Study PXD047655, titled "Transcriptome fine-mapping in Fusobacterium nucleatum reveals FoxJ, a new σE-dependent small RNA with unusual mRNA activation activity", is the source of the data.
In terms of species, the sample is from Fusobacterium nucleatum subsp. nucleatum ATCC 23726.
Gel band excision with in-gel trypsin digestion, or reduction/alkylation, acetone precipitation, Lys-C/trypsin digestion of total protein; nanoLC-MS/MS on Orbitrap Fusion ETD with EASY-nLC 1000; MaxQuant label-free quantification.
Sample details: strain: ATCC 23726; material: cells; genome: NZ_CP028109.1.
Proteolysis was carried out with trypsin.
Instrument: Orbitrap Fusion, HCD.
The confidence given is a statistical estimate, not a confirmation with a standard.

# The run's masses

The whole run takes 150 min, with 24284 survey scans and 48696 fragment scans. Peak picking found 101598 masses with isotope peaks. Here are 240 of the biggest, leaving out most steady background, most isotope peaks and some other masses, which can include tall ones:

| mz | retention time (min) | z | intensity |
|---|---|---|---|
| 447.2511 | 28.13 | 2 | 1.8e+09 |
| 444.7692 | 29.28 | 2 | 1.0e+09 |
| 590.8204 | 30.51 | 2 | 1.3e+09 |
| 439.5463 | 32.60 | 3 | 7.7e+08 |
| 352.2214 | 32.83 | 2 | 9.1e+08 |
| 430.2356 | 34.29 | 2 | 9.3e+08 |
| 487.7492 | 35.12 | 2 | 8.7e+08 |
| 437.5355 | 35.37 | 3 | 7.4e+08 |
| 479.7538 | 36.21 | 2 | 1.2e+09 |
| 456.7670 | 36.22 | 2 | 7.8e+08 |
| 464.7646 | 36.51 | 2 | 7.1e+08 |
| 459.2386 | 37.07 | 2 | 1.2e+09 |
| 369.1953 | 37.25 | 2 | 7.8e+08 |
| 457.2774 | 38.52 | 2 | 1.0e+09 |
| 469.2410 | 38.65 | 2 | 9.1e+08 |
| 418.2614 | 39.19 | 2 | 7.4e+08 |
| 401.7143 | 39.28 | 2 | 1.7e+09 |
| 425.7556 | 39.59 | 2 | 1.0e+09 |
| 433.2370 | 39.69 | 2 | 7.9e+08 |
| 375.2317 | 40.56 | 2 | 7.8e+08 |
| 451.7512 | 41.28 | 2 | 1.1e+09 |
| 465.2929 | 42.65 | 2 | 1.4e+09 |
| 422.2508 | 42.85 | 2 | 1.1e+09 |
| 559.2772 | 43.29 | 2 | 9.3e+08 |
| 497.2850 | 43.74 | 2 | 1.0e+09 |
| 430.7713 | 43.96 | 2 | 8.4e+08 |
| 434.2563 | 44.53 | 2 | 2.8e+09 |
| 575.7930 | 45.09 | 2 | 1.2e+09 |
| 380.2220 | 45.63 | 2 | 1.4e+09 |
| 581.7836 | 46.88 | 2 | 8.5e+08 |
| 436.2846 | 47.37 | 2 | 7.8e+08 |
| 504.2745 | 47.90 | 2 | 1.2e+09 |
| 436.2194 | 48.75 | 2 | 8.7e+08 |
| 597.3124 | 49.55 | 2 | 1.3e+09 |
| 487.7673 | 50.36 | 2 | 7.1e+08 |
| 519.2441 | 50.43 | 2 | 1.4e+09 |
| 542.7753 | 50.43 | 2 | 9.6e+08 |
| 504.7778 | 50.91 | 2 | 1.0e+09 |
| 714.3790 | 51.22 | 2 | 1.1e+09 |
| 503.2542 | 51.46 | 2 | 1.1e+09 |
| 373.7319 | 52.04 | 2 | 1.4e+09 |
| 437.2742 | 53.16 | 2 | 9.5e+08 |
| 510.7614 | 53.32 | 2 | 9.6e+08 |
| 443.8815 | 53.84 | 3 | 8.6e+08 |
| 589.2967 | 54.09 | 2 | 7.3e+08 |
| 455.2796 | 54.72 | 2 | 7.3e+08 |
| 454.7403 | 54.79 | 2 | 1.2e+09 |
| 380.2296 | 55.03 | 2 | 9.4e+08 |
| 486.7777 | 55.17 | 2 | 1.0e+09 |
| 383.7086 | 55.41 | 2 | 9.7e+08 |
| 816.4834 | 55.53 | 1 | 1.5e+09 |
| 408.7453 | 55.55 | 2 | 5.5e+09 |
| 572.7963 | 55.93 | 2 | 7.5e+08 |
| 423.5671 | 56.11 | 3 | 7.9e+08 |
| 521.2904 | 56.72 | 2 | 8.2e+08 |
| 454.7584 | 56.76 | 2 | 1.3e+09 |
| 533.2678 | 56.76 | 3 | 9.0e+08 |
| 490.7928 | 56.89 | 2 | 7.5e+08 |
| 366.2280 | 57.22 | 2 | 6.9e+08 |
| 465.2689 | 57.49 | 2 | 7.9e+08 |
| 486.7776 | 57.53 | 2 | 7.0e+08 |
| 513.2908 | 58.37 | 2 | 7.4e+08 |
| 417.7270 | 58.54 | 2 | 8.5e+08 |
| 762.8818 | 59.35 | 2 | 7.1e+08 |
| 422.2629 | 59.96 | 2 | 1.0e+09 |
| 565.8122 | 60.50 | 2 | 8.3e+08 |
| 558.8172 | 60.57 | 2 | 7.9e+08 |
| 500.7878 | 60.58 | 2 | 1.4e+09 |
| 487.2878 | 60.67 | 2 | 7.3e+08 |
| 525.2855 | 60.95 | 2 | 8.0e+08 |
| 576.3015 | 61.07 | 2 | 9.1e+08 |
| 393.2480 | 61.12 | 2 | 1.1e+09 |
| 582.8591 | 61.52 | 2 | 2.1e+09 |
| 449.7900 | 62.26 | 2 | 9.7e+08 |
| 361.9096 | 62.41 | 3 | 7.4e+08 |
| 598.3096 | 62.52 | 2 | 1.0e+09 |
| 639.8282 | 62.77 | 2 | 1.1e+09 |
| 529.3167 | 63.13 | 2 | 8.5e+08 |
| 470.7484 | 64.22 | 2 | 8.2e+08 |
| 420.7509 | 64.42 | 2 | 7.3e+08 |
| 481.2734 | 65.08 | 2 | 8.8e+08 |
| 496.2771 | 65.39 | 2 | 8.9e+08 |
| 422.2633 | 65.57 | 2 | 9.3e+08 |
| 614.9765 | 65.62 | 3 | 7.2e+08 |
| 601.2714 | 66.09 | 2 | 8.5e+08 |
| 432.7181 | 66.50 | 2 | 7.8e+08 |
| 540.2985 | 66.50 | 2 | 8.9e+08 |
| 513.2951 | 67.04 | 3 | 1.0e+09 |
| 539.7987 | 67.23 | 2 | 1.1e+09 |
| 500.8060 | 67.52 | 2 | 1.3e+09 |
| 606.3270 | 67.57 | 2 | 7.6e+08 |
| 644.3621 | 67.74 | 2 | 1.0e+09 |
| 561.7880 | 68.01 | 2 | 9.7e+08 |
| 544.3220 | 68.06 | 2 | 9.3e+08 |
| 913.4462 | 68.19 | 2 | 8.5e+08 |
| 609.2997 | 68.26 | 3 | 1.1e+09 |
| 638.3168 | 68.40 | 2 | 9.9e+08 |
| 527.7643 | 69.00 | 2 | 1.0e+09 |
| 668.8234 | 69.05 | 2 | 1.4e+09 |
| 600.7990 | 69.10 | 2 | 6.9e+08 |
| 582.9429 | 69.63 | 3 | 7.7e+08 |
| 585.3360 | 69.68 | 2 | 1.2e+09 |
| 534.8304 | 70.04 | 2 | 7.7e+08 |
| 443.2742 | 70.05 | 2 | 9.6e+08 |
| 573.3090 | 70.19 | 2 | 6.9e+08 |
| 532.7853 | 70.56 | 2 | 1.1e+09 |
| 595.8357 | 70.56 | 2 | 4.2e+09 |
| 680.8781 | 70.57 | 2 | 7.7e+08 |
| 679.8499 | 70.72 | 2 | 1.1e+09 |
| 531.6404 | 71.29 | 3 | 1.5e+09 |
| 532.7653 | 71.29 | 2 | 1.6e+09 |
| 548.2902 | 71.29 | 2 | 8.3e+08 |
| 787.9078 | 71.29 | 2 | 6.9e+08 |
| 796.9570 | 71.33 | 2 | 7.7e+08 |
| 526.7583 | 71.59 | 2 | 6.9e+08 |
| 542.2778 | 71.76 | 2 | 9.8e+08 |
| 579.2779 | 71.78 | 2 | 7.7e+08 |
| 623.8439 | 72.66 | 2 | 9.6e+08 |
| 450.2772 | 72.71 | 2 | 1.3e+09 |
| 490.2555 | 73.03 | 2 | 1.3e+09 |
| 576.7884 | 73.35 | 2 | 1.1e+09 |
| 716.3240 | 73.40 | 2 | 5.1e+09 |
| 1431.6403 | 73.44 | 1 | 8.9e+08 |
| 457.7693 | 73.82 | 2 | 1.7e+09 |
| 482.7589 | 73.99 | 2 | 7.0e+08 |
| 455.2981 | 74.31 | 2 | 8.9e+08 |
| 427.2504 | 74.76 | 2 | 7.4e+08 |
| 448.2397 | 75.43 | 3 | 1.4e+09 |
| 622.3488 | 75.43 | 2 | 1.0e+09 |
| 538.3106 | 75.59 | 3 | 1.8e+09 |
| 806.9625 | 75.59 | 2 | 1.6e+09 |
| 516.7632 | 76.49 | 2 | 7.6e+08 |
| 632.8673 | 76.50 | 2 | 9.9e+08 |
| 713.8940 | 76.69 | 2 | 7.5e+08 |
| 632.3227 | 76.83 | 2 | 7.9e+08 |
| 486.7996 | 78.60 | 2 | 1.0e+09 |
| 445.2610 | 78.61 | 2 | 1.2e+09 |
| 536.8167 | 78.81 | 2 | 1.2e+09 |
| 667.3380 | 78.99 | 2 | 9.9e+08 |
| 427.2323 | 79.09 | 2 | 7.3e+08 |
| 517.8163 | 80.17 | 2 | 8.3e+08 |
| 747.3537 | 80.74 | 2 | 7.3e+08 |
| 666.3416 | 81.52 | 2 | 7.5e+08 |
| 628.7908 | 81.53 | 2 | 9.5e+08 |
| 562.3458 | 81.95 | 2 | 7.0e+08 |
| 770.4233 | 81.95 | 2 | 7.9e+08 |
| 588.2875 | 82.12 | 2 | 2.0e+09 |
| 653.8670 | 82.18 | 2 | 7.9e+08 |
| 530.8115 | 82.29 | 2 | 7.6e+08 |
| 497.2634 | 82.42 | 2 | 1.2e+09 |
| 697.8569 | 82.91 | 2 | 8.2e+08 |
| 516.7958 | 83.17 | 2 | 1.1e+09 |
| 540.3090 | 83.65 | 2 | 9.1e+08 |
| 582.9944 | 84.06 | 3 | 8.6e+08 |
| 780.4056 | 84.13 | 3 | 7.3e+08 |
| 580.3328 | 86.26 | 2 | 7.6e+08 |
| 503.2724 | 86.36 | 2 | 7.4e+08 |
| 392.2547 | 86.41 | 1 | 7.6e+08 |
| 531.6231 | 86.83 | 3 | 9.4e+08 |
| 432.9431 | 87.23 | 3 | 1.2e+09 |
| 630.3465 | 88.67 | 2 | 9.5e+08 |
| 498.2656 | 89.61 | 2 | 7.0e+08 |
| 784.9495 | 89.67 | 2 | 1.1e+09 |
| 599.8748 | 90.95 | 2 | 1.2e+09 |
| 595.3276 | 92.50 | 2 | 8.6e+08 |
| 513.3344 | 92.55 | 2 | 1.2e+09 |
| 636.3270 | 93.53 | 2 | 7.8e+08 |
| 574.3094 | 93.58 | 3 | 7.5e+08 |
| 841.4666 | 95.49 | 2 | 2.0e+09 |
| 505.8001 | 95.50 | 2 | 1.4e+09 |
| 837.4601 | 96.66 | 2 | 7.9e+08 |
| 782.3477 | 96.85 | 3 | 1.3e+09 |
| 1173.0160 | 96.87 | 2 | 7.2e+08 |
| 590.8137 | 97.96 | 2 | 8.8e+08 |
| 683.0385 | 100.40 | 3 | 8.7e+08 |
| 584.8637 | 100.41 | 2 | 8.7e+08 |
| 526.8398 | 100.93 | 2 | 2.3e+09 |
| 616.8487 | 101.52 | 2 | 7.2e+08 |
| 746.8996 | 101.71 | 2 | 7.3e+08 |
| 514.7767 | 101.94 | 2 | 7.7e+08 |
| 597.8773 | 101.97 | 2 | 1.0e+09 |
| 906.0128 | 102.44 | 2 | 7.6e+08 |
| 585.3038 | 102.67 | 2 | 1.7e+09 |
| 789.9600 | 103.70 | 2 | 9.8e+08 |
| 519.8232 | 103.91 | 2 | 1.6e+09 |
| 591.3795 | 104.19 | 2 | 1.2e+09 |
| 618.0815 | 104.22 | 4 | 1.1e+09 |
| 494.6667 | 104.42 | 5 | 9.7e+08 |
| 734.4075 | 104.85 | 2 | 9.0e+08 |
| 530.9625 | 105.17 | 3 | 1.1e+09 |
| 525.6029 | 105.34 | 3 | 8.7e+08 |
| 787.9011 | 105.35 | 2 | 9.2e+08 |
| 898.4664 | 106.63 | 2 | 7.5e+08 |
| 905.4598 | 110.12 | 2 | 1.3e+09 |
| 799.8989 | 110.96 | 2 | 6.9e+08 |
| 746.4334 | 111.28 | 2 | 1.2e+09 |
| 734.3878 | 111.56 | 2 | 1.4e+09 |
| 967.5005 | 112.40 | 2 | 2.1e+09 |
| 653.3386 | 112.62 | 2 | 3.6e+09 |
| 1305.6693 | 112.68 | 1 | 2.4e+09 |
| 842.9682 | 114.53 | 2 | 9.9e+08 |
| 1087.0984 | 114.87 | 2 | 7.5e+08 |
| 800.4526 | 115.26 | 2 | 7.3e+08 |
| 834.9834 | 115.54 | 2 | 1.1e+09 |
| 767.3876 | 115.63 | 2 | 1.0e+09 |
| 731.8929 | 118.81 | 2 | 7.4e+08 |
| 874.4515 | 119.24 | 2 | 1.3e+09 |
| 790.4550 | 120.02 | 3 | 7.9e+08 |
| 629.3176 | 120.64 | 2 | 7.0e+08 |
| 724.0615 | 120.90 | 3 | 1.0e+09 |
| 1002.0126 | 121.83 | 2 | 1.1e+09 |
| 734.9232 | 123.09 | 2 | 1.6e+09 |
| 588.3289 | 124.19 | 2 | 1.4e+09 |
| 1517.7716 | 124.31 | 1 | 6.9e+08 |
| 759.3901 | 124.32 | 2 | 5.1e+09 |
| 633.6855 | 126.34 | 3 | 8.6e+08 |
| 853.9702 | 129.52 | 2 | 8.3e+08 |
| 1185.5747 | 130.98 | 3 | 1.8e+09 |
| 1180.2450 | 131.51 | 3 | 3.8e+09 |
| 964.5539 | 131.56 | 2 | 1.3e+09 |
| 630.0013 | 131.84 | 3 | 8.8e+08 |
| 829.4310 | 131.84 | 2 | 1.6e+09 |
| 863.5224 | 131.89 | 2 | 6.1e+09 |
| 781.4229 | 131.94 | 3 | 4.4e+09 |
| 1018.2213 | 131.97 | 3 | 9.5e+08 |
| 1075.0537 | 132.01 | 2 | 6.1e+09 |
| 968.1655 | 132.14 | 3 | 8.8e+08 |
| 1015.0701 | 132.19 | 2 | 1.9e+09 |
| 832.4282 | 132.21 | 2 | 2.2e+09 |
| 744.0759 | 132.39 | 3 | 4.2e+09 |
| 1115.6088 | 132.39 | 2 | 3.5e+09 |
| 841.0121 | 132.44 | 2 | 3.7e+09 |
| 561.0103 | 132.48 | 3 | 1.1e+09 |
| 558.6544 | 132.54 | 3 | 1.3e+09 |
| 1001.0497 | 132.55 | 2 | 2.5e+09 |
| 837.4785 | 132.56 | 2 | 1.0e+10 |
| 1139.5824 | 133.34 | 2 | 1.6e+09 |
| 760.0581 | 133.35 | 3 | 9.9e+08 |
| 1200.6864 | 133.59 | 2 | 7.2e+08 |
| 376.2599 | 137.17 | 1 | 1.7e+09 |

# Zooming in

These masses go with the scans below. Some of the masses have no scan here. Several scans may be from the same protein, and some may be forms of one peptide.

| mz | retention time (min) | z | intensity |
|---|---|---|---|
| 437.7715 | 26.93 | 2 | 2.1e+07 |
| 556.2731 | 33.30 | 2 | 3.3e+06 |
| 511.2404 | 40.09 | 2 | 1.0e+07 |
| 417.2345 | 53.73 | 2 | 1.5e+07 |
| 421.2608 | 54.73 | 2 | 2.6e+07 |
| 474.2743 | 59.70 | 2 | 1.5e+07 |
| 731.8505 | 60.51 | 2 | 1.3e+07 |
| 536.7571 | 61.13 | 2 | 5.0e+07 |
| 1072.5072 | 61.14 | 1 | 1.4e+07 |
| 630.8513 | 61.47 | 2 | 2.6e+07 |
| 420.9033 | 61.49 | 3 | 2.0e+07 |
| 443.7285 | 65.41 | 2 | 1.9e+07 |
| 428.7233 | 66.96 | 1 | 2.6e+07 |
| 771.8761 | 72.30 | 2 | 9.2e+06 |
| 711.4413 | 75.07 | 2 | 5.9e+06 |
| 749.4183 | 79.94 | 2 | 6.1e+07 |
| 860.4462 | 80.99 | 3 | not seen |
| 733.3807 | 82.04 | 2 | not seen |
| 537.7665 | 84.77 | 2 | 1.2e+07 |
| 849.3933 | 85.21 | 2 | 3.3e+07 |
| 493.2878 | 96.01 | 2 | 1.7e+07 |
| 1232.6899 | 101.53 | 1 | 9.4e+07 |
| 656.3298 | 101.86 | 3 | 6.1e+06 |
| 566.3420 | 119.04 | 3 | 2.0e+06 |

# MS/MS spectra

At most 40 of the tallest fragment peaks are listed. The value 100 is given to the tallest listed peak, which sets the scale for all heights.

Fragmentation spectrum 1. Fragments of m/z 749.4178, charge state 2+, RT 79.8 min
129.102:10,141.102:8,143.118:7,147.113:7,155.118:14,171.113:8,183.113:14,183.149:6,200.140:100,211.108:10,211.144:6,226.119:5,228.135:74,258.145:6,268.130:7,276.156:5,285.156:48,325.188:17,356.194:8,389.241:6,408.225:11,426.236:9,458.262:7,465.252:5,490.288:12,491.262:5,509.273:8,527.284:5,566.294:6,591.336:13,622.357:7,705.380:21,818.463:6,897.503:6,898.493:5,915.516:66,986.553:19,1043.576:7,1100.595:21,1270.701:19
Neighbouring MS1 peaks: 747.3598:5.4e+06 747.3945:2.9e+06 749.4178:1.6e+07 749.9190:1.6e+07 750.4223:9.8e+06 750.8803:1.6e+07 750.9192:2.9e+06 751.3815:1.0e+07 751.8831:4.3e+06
Labelled peaks: 147.113 is y1, 276.156 is y2, 389.241 is y3, 490.288 is y4, 591.336 is y5, 705.380 is y6, 818.463 is y7, 915.516 is y8, 458.262 is y8^2+, 986.553 is y9, 1100.595 is y10, 1270.701 is y12, 228.135 is b2, 285.156 is b3, 129.102 is y1-H2O, 258.145 is y2-H2O, 897.503 is y8-H2O, 898.493 is y8-NH3, 211.108 is b2-NH3, 268.130 is b3-NH3, 566.294 is b6-NH3, 200.140 is a2, 143.118 is int(IG-CO), 171.113 is int(IG), 183.149 is int(PI-CO), 211.144 is int(PI), 325.188 is int(PIN), 356.194 is int(GLNA), 426.236 is int(PINT), 527.284 is int(PINTT)
Assignment: NIGLNAPINTTLEK [99%]
From: Ribonuclease H1 N-terminal domain-containing protein (HMPREF0397_0074, D5RA39)

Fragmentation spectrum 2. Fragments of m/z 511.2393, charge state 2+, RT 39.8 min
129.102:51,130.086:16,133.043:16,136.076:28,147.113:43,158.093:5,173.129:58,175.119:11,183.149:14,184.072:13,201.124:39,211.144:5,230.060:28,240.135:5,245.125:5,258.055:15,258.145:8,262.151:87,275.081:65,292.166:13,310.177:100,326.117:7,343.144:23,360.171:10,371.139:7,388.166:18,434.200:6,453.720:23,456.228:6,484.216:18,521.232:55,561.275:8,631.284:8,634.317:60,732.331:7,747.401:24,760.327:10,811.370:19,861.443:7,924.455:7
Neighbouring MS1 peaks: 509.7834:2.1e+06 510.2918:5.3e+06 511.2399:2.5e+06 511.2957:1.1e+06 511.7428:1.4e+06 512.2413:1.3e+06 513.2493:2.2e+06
Labelled peaks: 175.119 is y1, 262.151 is y2, 434.200 is y4, 521.232 is y5, 634.317 is y6, 747.401 is y7, 861.443 is y8, 275.081 is b2, 388.166 is b3, 760.327 is b7, 158.093 is y1-NH3, 245.125 is y2-NH3, 258.055 is b2-NH3, 371.139 is b3-NH3, 133.043 is a1, 360.171 is a3, 732.331 is a7, 173.129 is int(IS-CO), 201.124 is int(IS), 240.135 is int(ISG-H2O), 258.145 is int(ISG)
Assignment: C[+57.0215]NIISGDSR [99%]
From: Ribonuclease H1 N-terminal domain-containing protein (HMPREF0397_0074, D5RA39)

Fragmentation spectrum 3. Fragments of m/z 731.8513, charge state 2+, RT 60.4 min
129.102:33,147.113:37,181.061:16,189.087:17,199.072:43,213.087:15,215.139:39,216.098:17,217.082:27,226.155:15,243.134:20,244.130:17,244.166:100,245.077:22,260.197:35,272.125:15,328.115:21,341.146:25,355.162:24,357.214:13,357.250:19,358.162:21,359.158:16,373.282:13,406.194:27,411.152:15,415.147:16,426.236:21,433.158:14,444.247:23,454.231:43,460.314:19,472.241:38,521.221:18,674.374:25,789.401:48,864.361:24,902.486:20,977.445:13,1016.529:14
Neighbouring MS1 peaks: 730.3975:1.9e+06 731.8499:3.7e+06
Labelled peaks: 147.113 is y1, 244.166 is y2, 357.250 is y3, 674.374 is y6, 789.401 is y7, 902.486 is y8, 1016.529 is y9, 217.082 is b2, 129.102 is y1-H2O, 226.155 is y2-H2O, 199.072 is b2-H2O, 328.115 is b3-H2O, 189.087 is a2, 433.158 is int(DTSE)
Assignment: ESETNIDTSELPK [99%]
From: POTRA domain protein, ShlB-type (tpsB2, D5RCX9)
Likely interfering peptide: LEDELDEVDSGDK, charge 2, m/z 732.33; its peaks: 243.134 is b2, 358.162 is b3, 406.194 is y4, 521.221 is y5, 864.361 is y8, 977.445 is y9

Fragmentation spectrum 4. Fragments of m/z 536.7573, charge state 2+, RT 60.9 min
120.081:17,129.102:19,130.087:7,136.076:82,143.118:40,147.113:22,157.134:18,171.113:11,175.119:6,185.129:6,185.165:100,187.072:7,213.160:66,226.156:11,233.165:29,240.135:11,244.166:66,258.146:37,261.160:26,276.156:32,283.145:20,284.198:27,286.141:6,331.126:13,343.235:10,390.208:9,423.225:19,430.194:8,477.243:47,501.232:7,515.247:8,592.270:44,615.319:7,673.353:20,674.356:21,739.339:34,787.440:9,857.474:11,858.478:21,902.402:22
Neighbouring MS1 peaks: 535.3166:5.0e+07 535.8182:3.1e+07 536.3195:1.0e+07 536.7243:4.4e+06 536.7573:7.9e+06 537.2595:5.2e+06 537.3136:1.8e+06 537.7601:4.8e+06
Labelled peaks: 175.119 is y1, 390.208 is y4, 477.243 is y5, 592.270 is y6, 739.339 is y7, 902.402 is y8, 171.113 is b2, 143.118 is a2, 120.081 is immonium F, 136.076 is immonium Y
Assignment: GIYFDSGTGR [99%]
From: Ribonuclease H1 N-terminal domain-containing protein (HMPREF0397_0074, D5RA39)
Likely interfering peptide: IVAIGSGEVPK, charge 2, m/z 535.32; its peaks: 147.113 is y1, 213.160 is b2, 244.166 is y2, 284.198 is b3, 343.235 is y3, 673.353 is y7, 857.474 is y9

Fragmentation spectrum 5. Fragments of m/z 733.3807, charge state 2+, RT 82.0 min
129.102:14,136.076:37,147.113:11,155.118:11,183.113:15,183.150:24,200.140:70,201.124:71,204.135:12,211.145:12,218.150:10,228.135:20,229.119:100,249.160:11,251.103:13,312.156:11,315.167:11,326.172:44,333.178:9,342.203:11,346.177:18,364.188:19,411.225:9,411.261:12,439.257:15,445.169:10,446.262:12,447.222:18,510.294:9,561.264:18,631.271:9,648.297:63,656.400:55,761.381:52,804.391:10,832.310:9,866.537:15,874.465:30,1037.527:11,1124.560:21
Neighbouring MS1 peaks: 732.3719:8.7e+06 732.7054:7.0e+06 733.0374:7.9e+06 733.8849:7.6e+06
Labelled peaks: 147.113 is y1, 204.135 is y2, 333.178 is y3, 447.222 is y4, 561.264 is y5, 648.297 is y6, 761.381 is y7, 874.465 is y8, 1037.527 is y9, 1124.560 is y10, 229.119 is b2, 342.203 is b3, 129.102 is y1-H2O, 315.167 is y3-H2O, 631.271 is y6-NH3, 411.225 is b4-H2O, 201.124 is a2, 251.103 is int(SY), 346.177 is int(LSY-H2O), 364.188 is int(LSY), 445.169 is int(SNNE), 136.076 is immonium Y
Assignment: VELSYIISNNEGK [99%]
From: POTRA domain protein, ShlB-type (tpsB2, D5RCX9)

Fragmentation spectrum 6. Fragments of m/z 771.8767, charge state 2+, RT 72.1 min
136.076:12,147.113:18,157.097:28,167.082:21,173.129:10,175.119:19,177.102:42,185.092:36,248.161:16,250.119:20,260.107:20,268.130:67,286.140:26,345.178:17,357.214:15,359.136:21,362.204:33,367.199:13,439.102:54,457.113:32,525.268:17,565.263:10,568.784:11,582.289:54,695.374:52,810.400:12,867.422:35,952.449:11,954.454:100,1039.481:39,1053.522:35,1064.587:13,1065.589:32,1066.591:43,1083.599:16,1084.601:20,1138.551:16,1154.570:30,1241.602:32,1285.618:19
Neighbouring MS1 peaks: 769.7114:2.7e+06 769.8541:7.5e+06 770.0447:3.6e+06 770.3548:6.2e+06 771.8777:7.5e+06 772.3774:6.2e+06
Labelled peaks: 147.113 is y1, 248.161 is y2, 362.204 is y3, 525.268 is y4, 582.289 is y5, 695.374 is y6, 810.400 is y7, 867.422 is y8, 954.454 is y9, 1053.522 is y10, 1154.570 is y11, 1241.602 is y12, 345.178 is y3-NH3, 565.263 is y5-NH3, 568.784 is y11-H2O^2+, 177.102 is a2, 157.097 is int(PS-CO), 167.082 is int(PS-H2O), 185.092 is int(PS), 268.130 is int(PST-H2O), 286.140 is int(PST), 136.076 is immonium Y
Assignment: GFPSTVSGDIGYNTK [99%]
From: POTRA domain protein, ShlB-type (tpsB2, D5RCX9)
Likely interfering peptide: VC[+57.0215]FVSYNSNEGIR, charge 2, m/z 772.86; its peaks: 175.119 is y1, 260.107 is b2, 952.449 is y8, 1039.481 is y9, 1138.551 is y10, 1285.618 is y11

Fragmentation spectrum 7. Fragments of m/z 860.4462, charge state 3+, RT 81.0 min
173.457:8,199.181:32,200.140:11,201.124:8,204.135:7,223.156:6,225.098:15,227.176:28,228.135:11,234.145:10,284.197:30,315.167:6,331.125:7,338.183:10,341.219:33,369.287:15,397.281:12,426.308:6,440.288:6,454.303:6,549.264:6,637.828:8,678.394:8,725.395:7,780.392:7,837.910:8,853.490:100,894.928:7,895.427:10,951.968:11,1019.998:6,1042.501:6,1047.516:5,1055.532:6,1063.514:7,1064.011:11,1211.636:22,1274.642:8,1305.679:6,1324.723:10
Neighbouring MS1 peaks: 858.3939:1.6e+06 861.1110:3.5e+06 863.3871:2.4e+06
Labelled peaks: 234.145 is y2, 549.264 is y5, 1047.516 is y9, 1274.642 is y11, 637.828 is y11^2+, 780.392 is y14^2+, 894.928 is y16^2+, 1019.998 is y18^2+, 1063.514 is y19^2+, 227.176 is b2, 341.219 is b3, 454.303 is b4, 678.394 is b6, 1305.679 is b12, 199.181 is a2, 426.308 is a4, 315.167 is int(NIS), 331.125 is int(ESN), 338.183 is int(ISH), 895.427 is y16^2+ isotope, 1064.011 is y19^2+ isotope
Assignment: ILNISHIDNGIDNLNRVESNNSK [99%]
From: POTRA domain protein, ShlB-type (tpsB2, D5RCX9)
Likely interfering peptide: IIGLIGVSDPPRENIK, charge 2, m/z 861.00; its peaks: 284.197 is b3, 397.281 is b4, 853.490 is y7, 1211.636 is y11, 1324.723 is y12

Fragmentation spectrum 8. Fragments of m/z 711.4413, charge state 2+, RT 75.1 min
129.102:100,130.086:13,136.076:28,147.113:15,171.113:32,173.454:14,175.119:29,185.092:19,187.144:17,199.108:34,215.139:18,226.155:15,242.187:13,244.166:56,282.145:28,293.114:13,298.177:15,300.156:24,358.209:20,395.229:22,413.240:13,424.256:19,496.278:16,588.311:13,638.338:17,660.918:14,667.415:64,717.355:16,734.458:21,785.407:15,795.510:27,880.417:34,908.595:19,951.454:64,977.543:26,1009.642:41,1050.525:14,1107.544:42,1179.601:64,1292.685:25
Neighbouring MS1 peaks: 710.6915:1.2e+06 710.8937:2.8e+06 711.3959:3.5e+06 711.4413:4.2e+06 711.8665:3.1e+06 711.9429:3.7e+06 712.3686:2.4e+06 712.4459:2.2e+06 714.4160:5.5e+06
Labelled peaks: 147.113 is y1, 244.166 is y2, 358.209 is y3, 667.415 is y6, 795.510 is y7, 908.595 is y8, 1009.642 is y9, 660.918 is y12^2+, 199.108 is b2, 300.156 is b3, 413.240 is b4, 129.102 is y1-H2O, 130.086 is y1-NH3, 226.155 is y2-H2O, 282.145 is b3-H2O, 395.229 is b4-H2O, 496.278 is b5-H2O, 171.113 is a2, 187.144 is int(TI-CO), 215.139 is int(TI), 242.187 is int(IK), 424.256 is int(PLVN)
Assignment: TPTITIKPLVNPK [99%]
From: POTRA domain protein, ShlB-type (tpsB2, D5RCX9)

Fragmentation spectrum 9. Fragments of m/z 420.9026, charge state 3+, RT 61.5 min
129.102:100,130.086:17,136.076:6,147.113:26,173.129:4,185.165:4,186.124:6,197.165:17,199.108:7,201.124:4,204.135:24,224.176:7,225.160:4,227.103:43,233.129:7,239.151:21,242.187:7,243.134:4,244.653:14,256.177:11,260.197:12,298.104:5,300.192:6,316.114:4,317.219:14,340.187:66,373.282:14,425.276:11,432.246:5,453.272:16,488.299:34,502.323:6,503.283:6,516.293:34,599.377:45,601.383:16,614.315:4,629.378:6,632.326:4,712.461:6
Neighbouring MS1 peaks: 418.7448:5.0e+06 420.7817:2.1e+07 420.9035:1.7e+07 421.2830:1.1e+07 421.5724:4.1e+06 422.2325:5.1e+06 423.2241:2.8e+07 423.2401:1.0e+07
Labelled peaks: 147.113 is y1, 204.135 is y2, 317.219 is y3, 432.246 is y4, 503.283 is y5, 632.326 is y6, 256.177 is b2, 516.293 is b4, 629.378 is b5, 129.102 is y1-H2O, 130.086 is y1-NH3, 186.124 is y2-H2O, 300.192 is y3-NH3, 614.315 is y6-H2O, 239.151 is b2-NH3, 488.299 is a4, 601.383 is a5, 298.104 is int(EAD-H2O), 316.114 is int(EAD), 136.076 is immonium Y
Assignment: VRPYIEADLGK [99%]
From: POTRA domain protein, ShlB-type (tpsB2, D5RCX9)
Likely interfering peptide: KLPELLK, charge 2, m/z 420.78; its peaks: 242.187 is b2, 260.197 is y2, 373.282 is y3, 502.323 is y4, 599.377 is y5, 712.461 is y6

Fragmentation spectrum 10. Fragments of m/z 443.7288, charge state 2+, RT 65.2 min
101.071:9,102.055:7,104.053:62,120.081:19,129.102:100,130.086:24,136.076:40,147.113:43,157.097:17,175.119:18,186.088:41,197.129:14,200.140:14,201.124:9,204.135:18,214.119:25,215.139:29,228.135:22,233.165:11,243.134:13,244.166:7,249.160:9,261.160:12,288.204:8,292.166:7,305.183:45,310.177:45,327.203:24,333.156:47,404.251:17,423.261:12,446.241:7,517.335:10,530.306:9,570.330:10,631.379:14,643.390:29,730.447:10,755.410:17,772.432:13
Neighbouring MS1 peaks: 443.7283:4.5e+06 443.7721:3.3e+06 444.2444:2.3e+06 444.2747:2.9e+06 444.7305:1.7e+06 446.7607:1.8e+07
Labelled peaks: 147.113 is y1, 310.177 is y2, 423.261 is y3, 570.330 is y4, 755.410 is y6, 129.102 is y1-H2O, 130.086 is y1-NH3, 292.166 is y2-H2O, 333.156 is int(GQF), 446.241 is int(GQFL), 101.071 is immonium Q, 104.053 is immonium M, 120.081 is immonium F, 136.076 is immonium Y
Assignment: MGQFLYK [99%]
From: POTRA domain protein, ShlB-type (tpsB2, D5RCX9)
Likely interfering peptide: GVVNLVTGK, charge 2, m/z 443.77; its peaks: 157.097 is b2, 204.135 is y2, 305.183 is y3, 404.251 is y4, 517.335 is y5, 631.379 is y6, 730.447 is y7

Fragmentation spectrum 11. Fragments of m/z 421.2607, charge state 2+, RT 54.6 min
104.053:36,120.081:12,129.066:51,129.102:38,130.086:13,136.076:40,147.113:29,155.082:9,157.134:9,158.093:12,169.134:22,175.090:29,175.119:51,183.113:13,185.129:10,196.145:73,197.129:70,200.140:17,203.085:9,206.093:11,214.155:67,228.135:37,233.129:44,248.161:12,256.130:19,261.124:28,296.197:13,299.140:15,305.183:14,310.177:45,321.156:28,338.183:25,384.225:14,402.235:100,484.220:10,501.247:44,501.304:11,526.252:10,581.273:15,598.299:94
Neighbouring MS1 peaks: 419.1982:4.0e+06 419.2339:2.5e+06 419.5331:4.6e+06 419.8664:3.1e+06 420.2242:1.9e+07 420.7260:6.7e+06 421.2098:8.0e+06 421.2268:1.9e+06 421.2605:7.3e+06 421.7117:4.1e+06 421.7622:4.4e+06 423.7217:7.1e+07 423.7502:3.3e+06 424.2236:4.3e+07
Labelled peaks: 147.113 is y1, 248.161 is y2, 305.183 is y3, 402.235 is y4, 501.304 is y5, 228.135 is b2, 129.102 is y1-H2O, 130.086 is y1-NH3, 384.225 is y4-H2O, 200.140 is a2, 256.130 is int(PGT)
Assignment: INIVPGTK [99%]
From: POTRA domain protein, ShlB-type (tpsB2, D5RCX9)

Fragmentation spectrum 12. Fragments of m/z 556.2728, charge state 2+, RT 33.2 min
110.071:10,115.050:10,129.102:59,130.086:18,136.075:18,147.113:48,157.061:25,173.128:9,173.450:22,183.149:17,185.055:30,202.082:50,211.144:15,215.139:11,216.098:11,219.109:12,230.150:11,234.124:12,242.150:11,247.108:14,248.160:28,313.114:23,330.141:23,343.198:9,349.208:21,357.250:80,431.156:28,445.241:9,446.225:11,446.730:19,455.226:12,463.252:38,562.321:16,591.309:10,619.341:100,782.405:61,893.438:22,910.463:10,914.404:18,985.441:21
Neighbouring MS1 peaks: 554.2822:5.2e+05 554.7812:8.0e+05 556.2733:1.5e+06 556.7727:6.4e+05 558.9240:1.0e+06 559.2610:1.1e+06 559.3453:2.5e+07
Labelled peaks: 147.113 is y1, 248.160 is y2, 349.208 is y3, 463.252 is y4, 562.321 is y5, 619.341 is y6, 782.405 is y7, 910.463 is y8, 202.082 is b2, 330.141 is b3, 129.102 is y1-H2O, 130.086 is y1-NH3, 230.150 is y2-H2O, 445.241 is y4-H2O, 446.225 is y4-NH3, 893.438 is y8-NH3, 446.730 is y8-H2O^2+, 185.055 is b2-NH3, 313.114 is b3-NH3, 216.098 is int(NT), 136.075 is immonium Y
Assignment: SNQYGVNTTK [99%]
From: POTRA domain protein, ShlB-type (tpsB2, D5RCX9)

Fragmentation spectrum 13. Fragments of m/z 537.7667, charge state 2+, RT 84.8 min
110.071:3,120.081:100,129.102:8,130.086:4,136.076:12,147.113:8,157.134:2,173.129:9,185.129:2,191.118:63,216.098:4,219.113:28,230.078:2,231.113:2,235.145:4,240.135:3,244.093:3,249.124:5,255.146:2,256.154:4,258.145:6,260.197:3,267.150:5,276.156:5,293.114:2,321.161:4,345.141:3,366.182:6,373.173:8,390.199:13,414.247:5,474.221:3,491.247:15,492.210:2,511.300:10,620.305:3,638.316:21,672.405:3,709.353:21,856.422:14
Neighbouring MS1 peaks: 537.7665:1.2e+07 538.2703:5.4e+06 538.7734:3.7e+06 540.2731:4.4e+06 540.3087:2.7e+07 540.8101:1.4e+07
Labelled peaks: 147.113 is y1, 276.156 is y2, 390.199 is y3, 491.247 is y4, 638.316 is y5, 709.353 is y6, 856.422 is y7, 219.113 is b2, 366.182 is b3, 129.102 is y1-H2O, 130.086 is y1-NH3, 258.145 is y2-H2O, 373.173 is y3-NH3, 474.221 is y4-NH3, 620.305 is y5-H2O, 191.118 is a2, 216.098 is int(TN), 231.113 is int(FT-H2O), 244.093 is int(NE), 249.124 is int(FT), 345.141 is int(TNE), 492.210 is int(FTNE), 120.081 is immonium F
Assignment: AFFAFTNEK [99%]
From: POTRA domain protein, ShlB-type (tpsB2, D5RCX9)

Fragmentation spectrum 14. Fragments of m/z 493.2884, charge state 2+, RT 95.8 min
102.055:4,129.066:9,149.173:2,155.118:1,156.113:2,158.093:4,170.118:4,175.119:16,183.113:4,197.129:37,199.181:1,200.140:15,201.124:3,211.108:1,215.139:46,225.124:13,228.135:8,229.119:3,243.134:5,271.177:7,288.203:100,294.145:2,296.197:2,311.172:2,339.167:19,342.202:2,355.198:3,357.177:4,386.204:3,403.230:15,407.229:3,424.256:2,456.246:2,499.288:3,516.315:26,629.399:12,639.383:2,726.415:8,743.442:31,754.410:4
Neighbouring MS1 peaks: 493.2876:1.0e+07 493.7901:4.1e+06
Labelled peaks: 175.119 is y1, 288.203 is y2, 403.230 is y3, 516.315 is y4, 629.399 is y5, 743.442 is y6, 243.134 is b2, 357.177 is b3, 158.093 is y1-NH3, 271.177 is y2-NH3, 386.204 is y3-NH3, 499.288 is y4-NH3, 726.415 is y6-NH3, 225.124 is b2-H2O, 339.167 is b3-H2O, 102.055 is a1, 215.139 is a2, 200.140 is int(IN-CO), 201.124 is int(LD-CO), 228.135 is int(IN), 229.119 is int(LD), 342.202 is int(ILD), 456.246 is int(NILD)
Assignment: EINILDLR [85%]; alternatively EINIIDIR [15%]
The sequence fits with Ile and with Leu.
From: POTRA domain protein, ShlB-type (tpsB2, D5RCX9)

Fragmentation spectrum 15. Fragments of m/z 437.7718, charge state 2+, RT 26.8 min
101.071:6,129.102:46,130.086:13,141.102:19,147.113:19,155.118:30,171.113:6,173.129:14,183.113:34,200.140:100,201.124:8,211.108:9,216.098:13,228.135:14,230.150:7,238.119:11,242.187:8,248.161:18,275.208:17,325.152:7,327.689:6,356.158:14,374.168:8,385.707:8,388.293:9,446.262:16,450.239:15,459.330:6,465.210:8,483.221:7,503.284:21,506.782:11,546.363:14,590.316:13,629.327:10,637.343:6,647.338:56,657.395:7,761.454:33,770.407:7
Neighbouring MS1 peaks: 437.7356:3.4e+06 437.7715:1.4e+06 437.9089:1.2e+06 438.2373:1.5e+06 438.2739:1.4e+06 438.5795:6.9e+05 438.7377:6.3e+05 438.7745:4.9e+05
Labelled peaks: 147.113 is y1, 275.208 is y2, 388.293 is y3, 459.330 is y4, 546.363 is y5, 761.454 is y7, 201.124 is b2, 129.102 is y1-H2O, 130.086 is y1-NH3, 657.395 is y6-NH3, 183.113 is b2-H2O, 173.129 is a2, 374.168 is int(SQSA), 101.071 is immonium Q
Assignment: ISQSALKK [99%]
From: Ribonuclease H1 N-terminal domain-containing protein (HMPREF0397_0074, D5RA39)
Likely interfering peptide: NLGSGPTTK, charge 2, m/z 437.74; its peaks: 228.135 is b2, 248.161 is y2, 446.262 is y4, 503.284 is y5, 590.316 is y6, 647.338 is y7

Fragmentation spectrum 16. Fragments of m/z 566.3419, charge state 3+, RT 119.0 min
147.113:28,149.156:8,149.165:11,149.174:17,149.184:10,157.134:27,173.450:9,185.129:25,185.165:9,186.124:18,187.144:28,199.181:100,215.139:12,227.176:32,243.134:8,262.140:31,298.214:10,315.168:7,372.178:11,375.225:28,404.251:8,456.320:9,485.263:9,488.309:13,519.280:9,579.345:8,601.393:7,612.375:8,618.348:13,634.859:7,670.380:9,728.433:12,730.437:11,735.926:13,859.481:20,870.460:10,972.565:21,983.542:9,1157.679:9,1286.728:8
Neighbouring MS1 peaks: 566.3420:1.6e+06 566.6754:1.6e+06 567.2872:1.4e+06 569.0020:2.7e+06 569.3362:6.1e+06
Labelled peaks: 147.113 is y1, 262.140 is y2, 375.225 is y3, 488.309 is y4, 601.393 is y5, 730.437 is y6, 859.481 is y7, 972.565 is y8, 1157.679 is y10, 579.345 is y10^2+, 1286.728 is y11, 735.926 is y13^2+, 227.176 is b2, 298.214 is b3, 634.859 is y11-H2O^2+, 199.181 is a2, 157.134 is int(IA-CO), 185.129 is int(IA), 186.124 is int(GK), 215.139 is int(LE-CO), 243.134 is int(LE), 315.168 is int(EGK), 372.178 is int(IEE), 485.263 is int(IEEI)
Assignment: LIALEGKIEEIILDK [99%]
From: POTRA domain protein, ShlB-type (tpsB2, D5RCX9)

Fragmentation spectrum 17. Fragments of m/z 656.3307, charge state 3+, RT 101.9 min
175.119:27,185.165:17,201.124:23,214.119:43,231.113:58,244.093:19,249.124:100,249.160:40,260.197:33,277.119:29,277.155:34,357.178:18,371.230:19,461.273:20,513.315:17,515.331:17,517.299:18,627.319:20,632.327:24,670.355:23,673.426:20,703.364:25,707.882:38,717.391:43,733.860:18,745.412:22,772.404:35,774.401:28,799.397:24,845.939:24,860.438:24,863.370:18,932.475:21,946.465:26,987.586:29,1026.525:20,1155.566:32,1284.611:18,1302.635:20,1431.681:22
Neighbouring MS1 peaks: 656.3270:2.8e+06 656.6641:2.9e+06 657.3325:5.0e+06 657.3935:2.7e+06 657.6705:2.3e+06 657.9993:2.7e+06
Labelled peaks: 260.197 is y2, 632.327 is y5, 745.412 is y6, 860.438 is y7, 707.882 is y12^2+, 772.404 is y13^2+, 845.939 is y14^2+, 277.119 is b2, 371.230 is y3-H2O, 863.370 is b7-H2O, 249.124 is a2, 357.178 is int(DLQ)
Assignment: EFFEGDRLIDLQDEIK [90%]
From: POTRA domain protein, ShlB-type (tpsB2, D5RCX9)

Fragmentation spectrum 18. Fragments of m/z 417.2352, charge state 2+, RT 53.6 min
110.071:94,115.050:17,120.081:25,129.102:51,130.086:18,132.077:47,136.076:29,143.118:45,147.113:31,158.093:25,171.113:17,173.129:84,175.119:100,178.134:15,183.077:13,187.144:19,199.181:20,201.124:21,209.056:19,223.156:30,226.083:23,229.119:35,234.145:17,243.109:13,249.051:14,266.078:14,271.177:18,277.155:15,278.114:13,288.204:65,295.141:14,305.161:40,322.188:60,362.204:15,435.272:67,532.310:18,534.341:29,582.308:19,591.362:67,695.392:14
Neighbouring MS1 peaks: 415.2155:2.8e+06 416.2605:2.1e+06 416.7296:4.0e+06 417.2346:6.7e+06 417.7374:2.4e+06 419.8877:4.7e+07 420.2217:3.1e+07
Labelled peaks: 175.119 is y1, 322.188 is y2, 435.272 is y3, 534.341 is y4, 591.362 is y5, 243.109 is b2, 158.093 is y1-NH3, 305.161 is y2-NH3, 226.083 is b2-NH3, 120.081 is immonium F
Assignment: NQGVIFR [99%]
From: POTRA domain protein, ShlB-type (tpsB2, D5RCX9)

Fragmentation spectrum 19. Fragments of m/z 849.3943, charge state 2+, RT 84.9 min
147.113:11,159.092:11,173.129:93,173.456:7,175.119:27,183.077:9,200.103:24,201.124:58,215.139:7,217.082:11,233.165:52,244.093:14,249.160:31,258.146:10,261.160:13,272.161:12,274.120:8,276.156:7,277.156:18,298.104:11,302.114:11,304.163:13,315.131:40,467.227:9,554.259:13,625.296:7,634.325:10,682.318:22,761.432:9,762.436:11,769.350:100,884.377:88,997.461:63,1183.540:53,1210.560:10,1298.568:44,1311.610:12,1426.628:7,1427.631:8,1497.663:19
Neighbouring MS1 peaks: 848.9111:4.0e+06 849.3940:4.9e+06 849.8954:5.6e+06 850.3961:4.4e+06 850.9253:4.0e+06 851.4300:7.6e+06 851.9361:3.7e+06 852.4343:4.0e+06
Labelled peaks: 175.119 is y1, 304.163 is y2, 467.227 is y3, 554.259 is y4, 625.296 is y5, 682.318 is y6, 769.350 is y7, 884.377 is y8, 997.461 is y9, 1183.540 is y10, 1298.568 is y11, 1426.628 is y12, 1497.663 is y13, 201.124 is b2, 272.161 is b3, 173.129 is a2, 200.103 is int(AQ), 244.093 is int(QD), 274.120 is int(DW-CO), 302.114 is int(DW), 315.131 is int(AQD), 159.092 is immonium W, 1427.631 is y12 isotope
Assignment: TVAQDWLDSGASYER [99%]
From: Ribonuclease H1 N-terminal domain-containing protein (HMPREF0397_0074, D5RA39)

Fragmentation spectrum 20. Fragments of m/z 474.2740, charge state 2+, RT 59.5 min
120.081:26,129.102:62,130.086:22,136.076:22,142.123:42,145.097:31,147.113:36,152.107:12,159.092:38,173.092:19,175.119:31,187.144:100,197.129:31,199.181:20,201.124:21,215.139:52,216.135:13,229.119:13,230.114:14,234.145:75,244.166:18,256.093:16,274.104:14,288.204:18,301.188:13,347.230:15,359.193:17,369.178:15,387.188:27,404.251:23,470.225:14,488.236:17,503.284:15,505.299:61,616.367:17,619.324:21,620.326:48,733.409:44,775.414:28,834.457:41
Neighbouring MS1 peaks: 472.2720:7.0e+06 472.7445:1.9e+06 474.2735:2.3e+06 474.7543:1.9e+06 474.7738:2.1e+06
Labelled peaks: 147.113 is y1, 234.145 is y2, 347.230 is y3, 404.251 is y4, 505.299 is y5, 620.326 is y6, 733.409 is y7, 834.457 is y8, 215.139 is b2, 129.102 is y1-H2O, 130.086 is y1-NH3, 216.135 is y2-H2O, 197.129 is b2-H2O, 187.144 is a2, 201.124 is int(IS), 229.119 is int(LD), 256.093 is int(DTG-H2O), 274.104 is int(DTG), 359.193 is int(TGIS), 387.188 is int(LDTG)
Assignment: ITLDTGISK [99%]
From: POTRA domain protein, ShlB-type (tpsB2, D5RCX9)

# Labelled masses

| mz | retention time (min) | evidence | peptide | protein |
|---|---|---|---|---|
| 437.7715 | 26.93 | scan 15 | ISQSALKK | Ribonuclease H1 N-terminal domain-containing protein (D5RA39) |
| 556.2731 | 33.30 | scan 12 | SNQYGVNTTK | tpsB2 |
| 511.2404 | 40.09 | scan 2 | C[+57.0215]NIISGDSR | Ribonuclease H1 N-terminal domain-containing protein (D5RA39) |
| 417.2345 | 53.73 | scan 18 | NQGVIFR | tpsB2 |
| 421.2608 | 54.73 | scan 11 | INIVPGTK | tpsB2 |
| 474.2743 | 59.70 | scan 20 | ITLDTGISK | tpsB2 |
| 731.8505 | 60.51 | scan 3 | ESETNIDTSELPK | tpsB2 |
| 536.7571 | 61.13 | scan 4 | GIYFDSGTGR | Ribonuclease H1 N-terminal domain-containing protein (D5RA39) |
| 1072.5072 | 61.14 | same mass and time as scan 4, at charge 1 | GIYFDSGTGR | Ribonuclease H1 N-terminal domain-containing protein (D5RA39) |
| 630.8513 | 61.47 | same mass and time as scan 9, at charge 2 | VRPYIEADLGK | tpsB2 |
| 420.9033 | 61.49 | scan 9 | VRPYIEADLGK | tpsB2 |
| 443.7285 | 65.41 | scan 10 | MGQFLYK | tpsB2 |
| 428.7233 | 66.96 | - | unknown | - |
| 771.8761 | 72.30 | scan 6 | GFPSTVSGDIGYNTK | tpsB2 |
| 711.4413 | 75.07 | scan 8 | TPTITIKPLVNPK | tpsB2 |
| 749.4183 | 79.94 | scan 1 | NIGLNAPINTTLEK | Ribonuclease H1 N-terminal domain-containing protein (D5RA39) |
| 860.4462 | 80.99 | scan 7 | ILNISHIDNGIDNLNRVESNNSK | tpsB2 |
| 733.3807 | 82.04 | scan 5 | VELSYIISNNEGK | tpsB2 |
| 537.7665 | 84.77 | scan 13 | AFFAFTNEK | tpsB2 |
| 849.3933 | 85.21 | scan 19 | TVAQDWLDSGASYER | Ribonuclease H1 N-terminal domain-containing protein (D5RA39) |
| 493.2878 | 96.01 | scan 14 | EINILDLR | tpsB2 |
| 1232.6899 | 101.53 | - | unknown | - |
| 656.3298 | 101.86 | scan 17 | EFFEGDRLIDLQDEIK | tpsB2 |
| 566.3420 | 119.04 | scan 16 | LIALEGKIEEIILDK | tpsB2 |

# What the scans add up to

- Scans 1, 2, 4, 15 and 19: 5 peptides of Ribonuclease H1 N-terminal domain-containing protein (HMPREF0397_0074, D5RA39). These scans cover residues 43-81, 101-108 and 151-159 of its 216 residues.
- Scans 3, 5, 6, 7, 8, 9, 10, 11, 12, 13, 14, 16, 17, 18 and 20: 15 peptides of POTRA domain protein, ShlB-type (tpsB2, D5RCX9). These scans cover residues 38-66, 76-88, 101-108, 143-157, 166-174, 177-207, 317-326, 438-444, 472-517 and 549-557 of its 580 residues.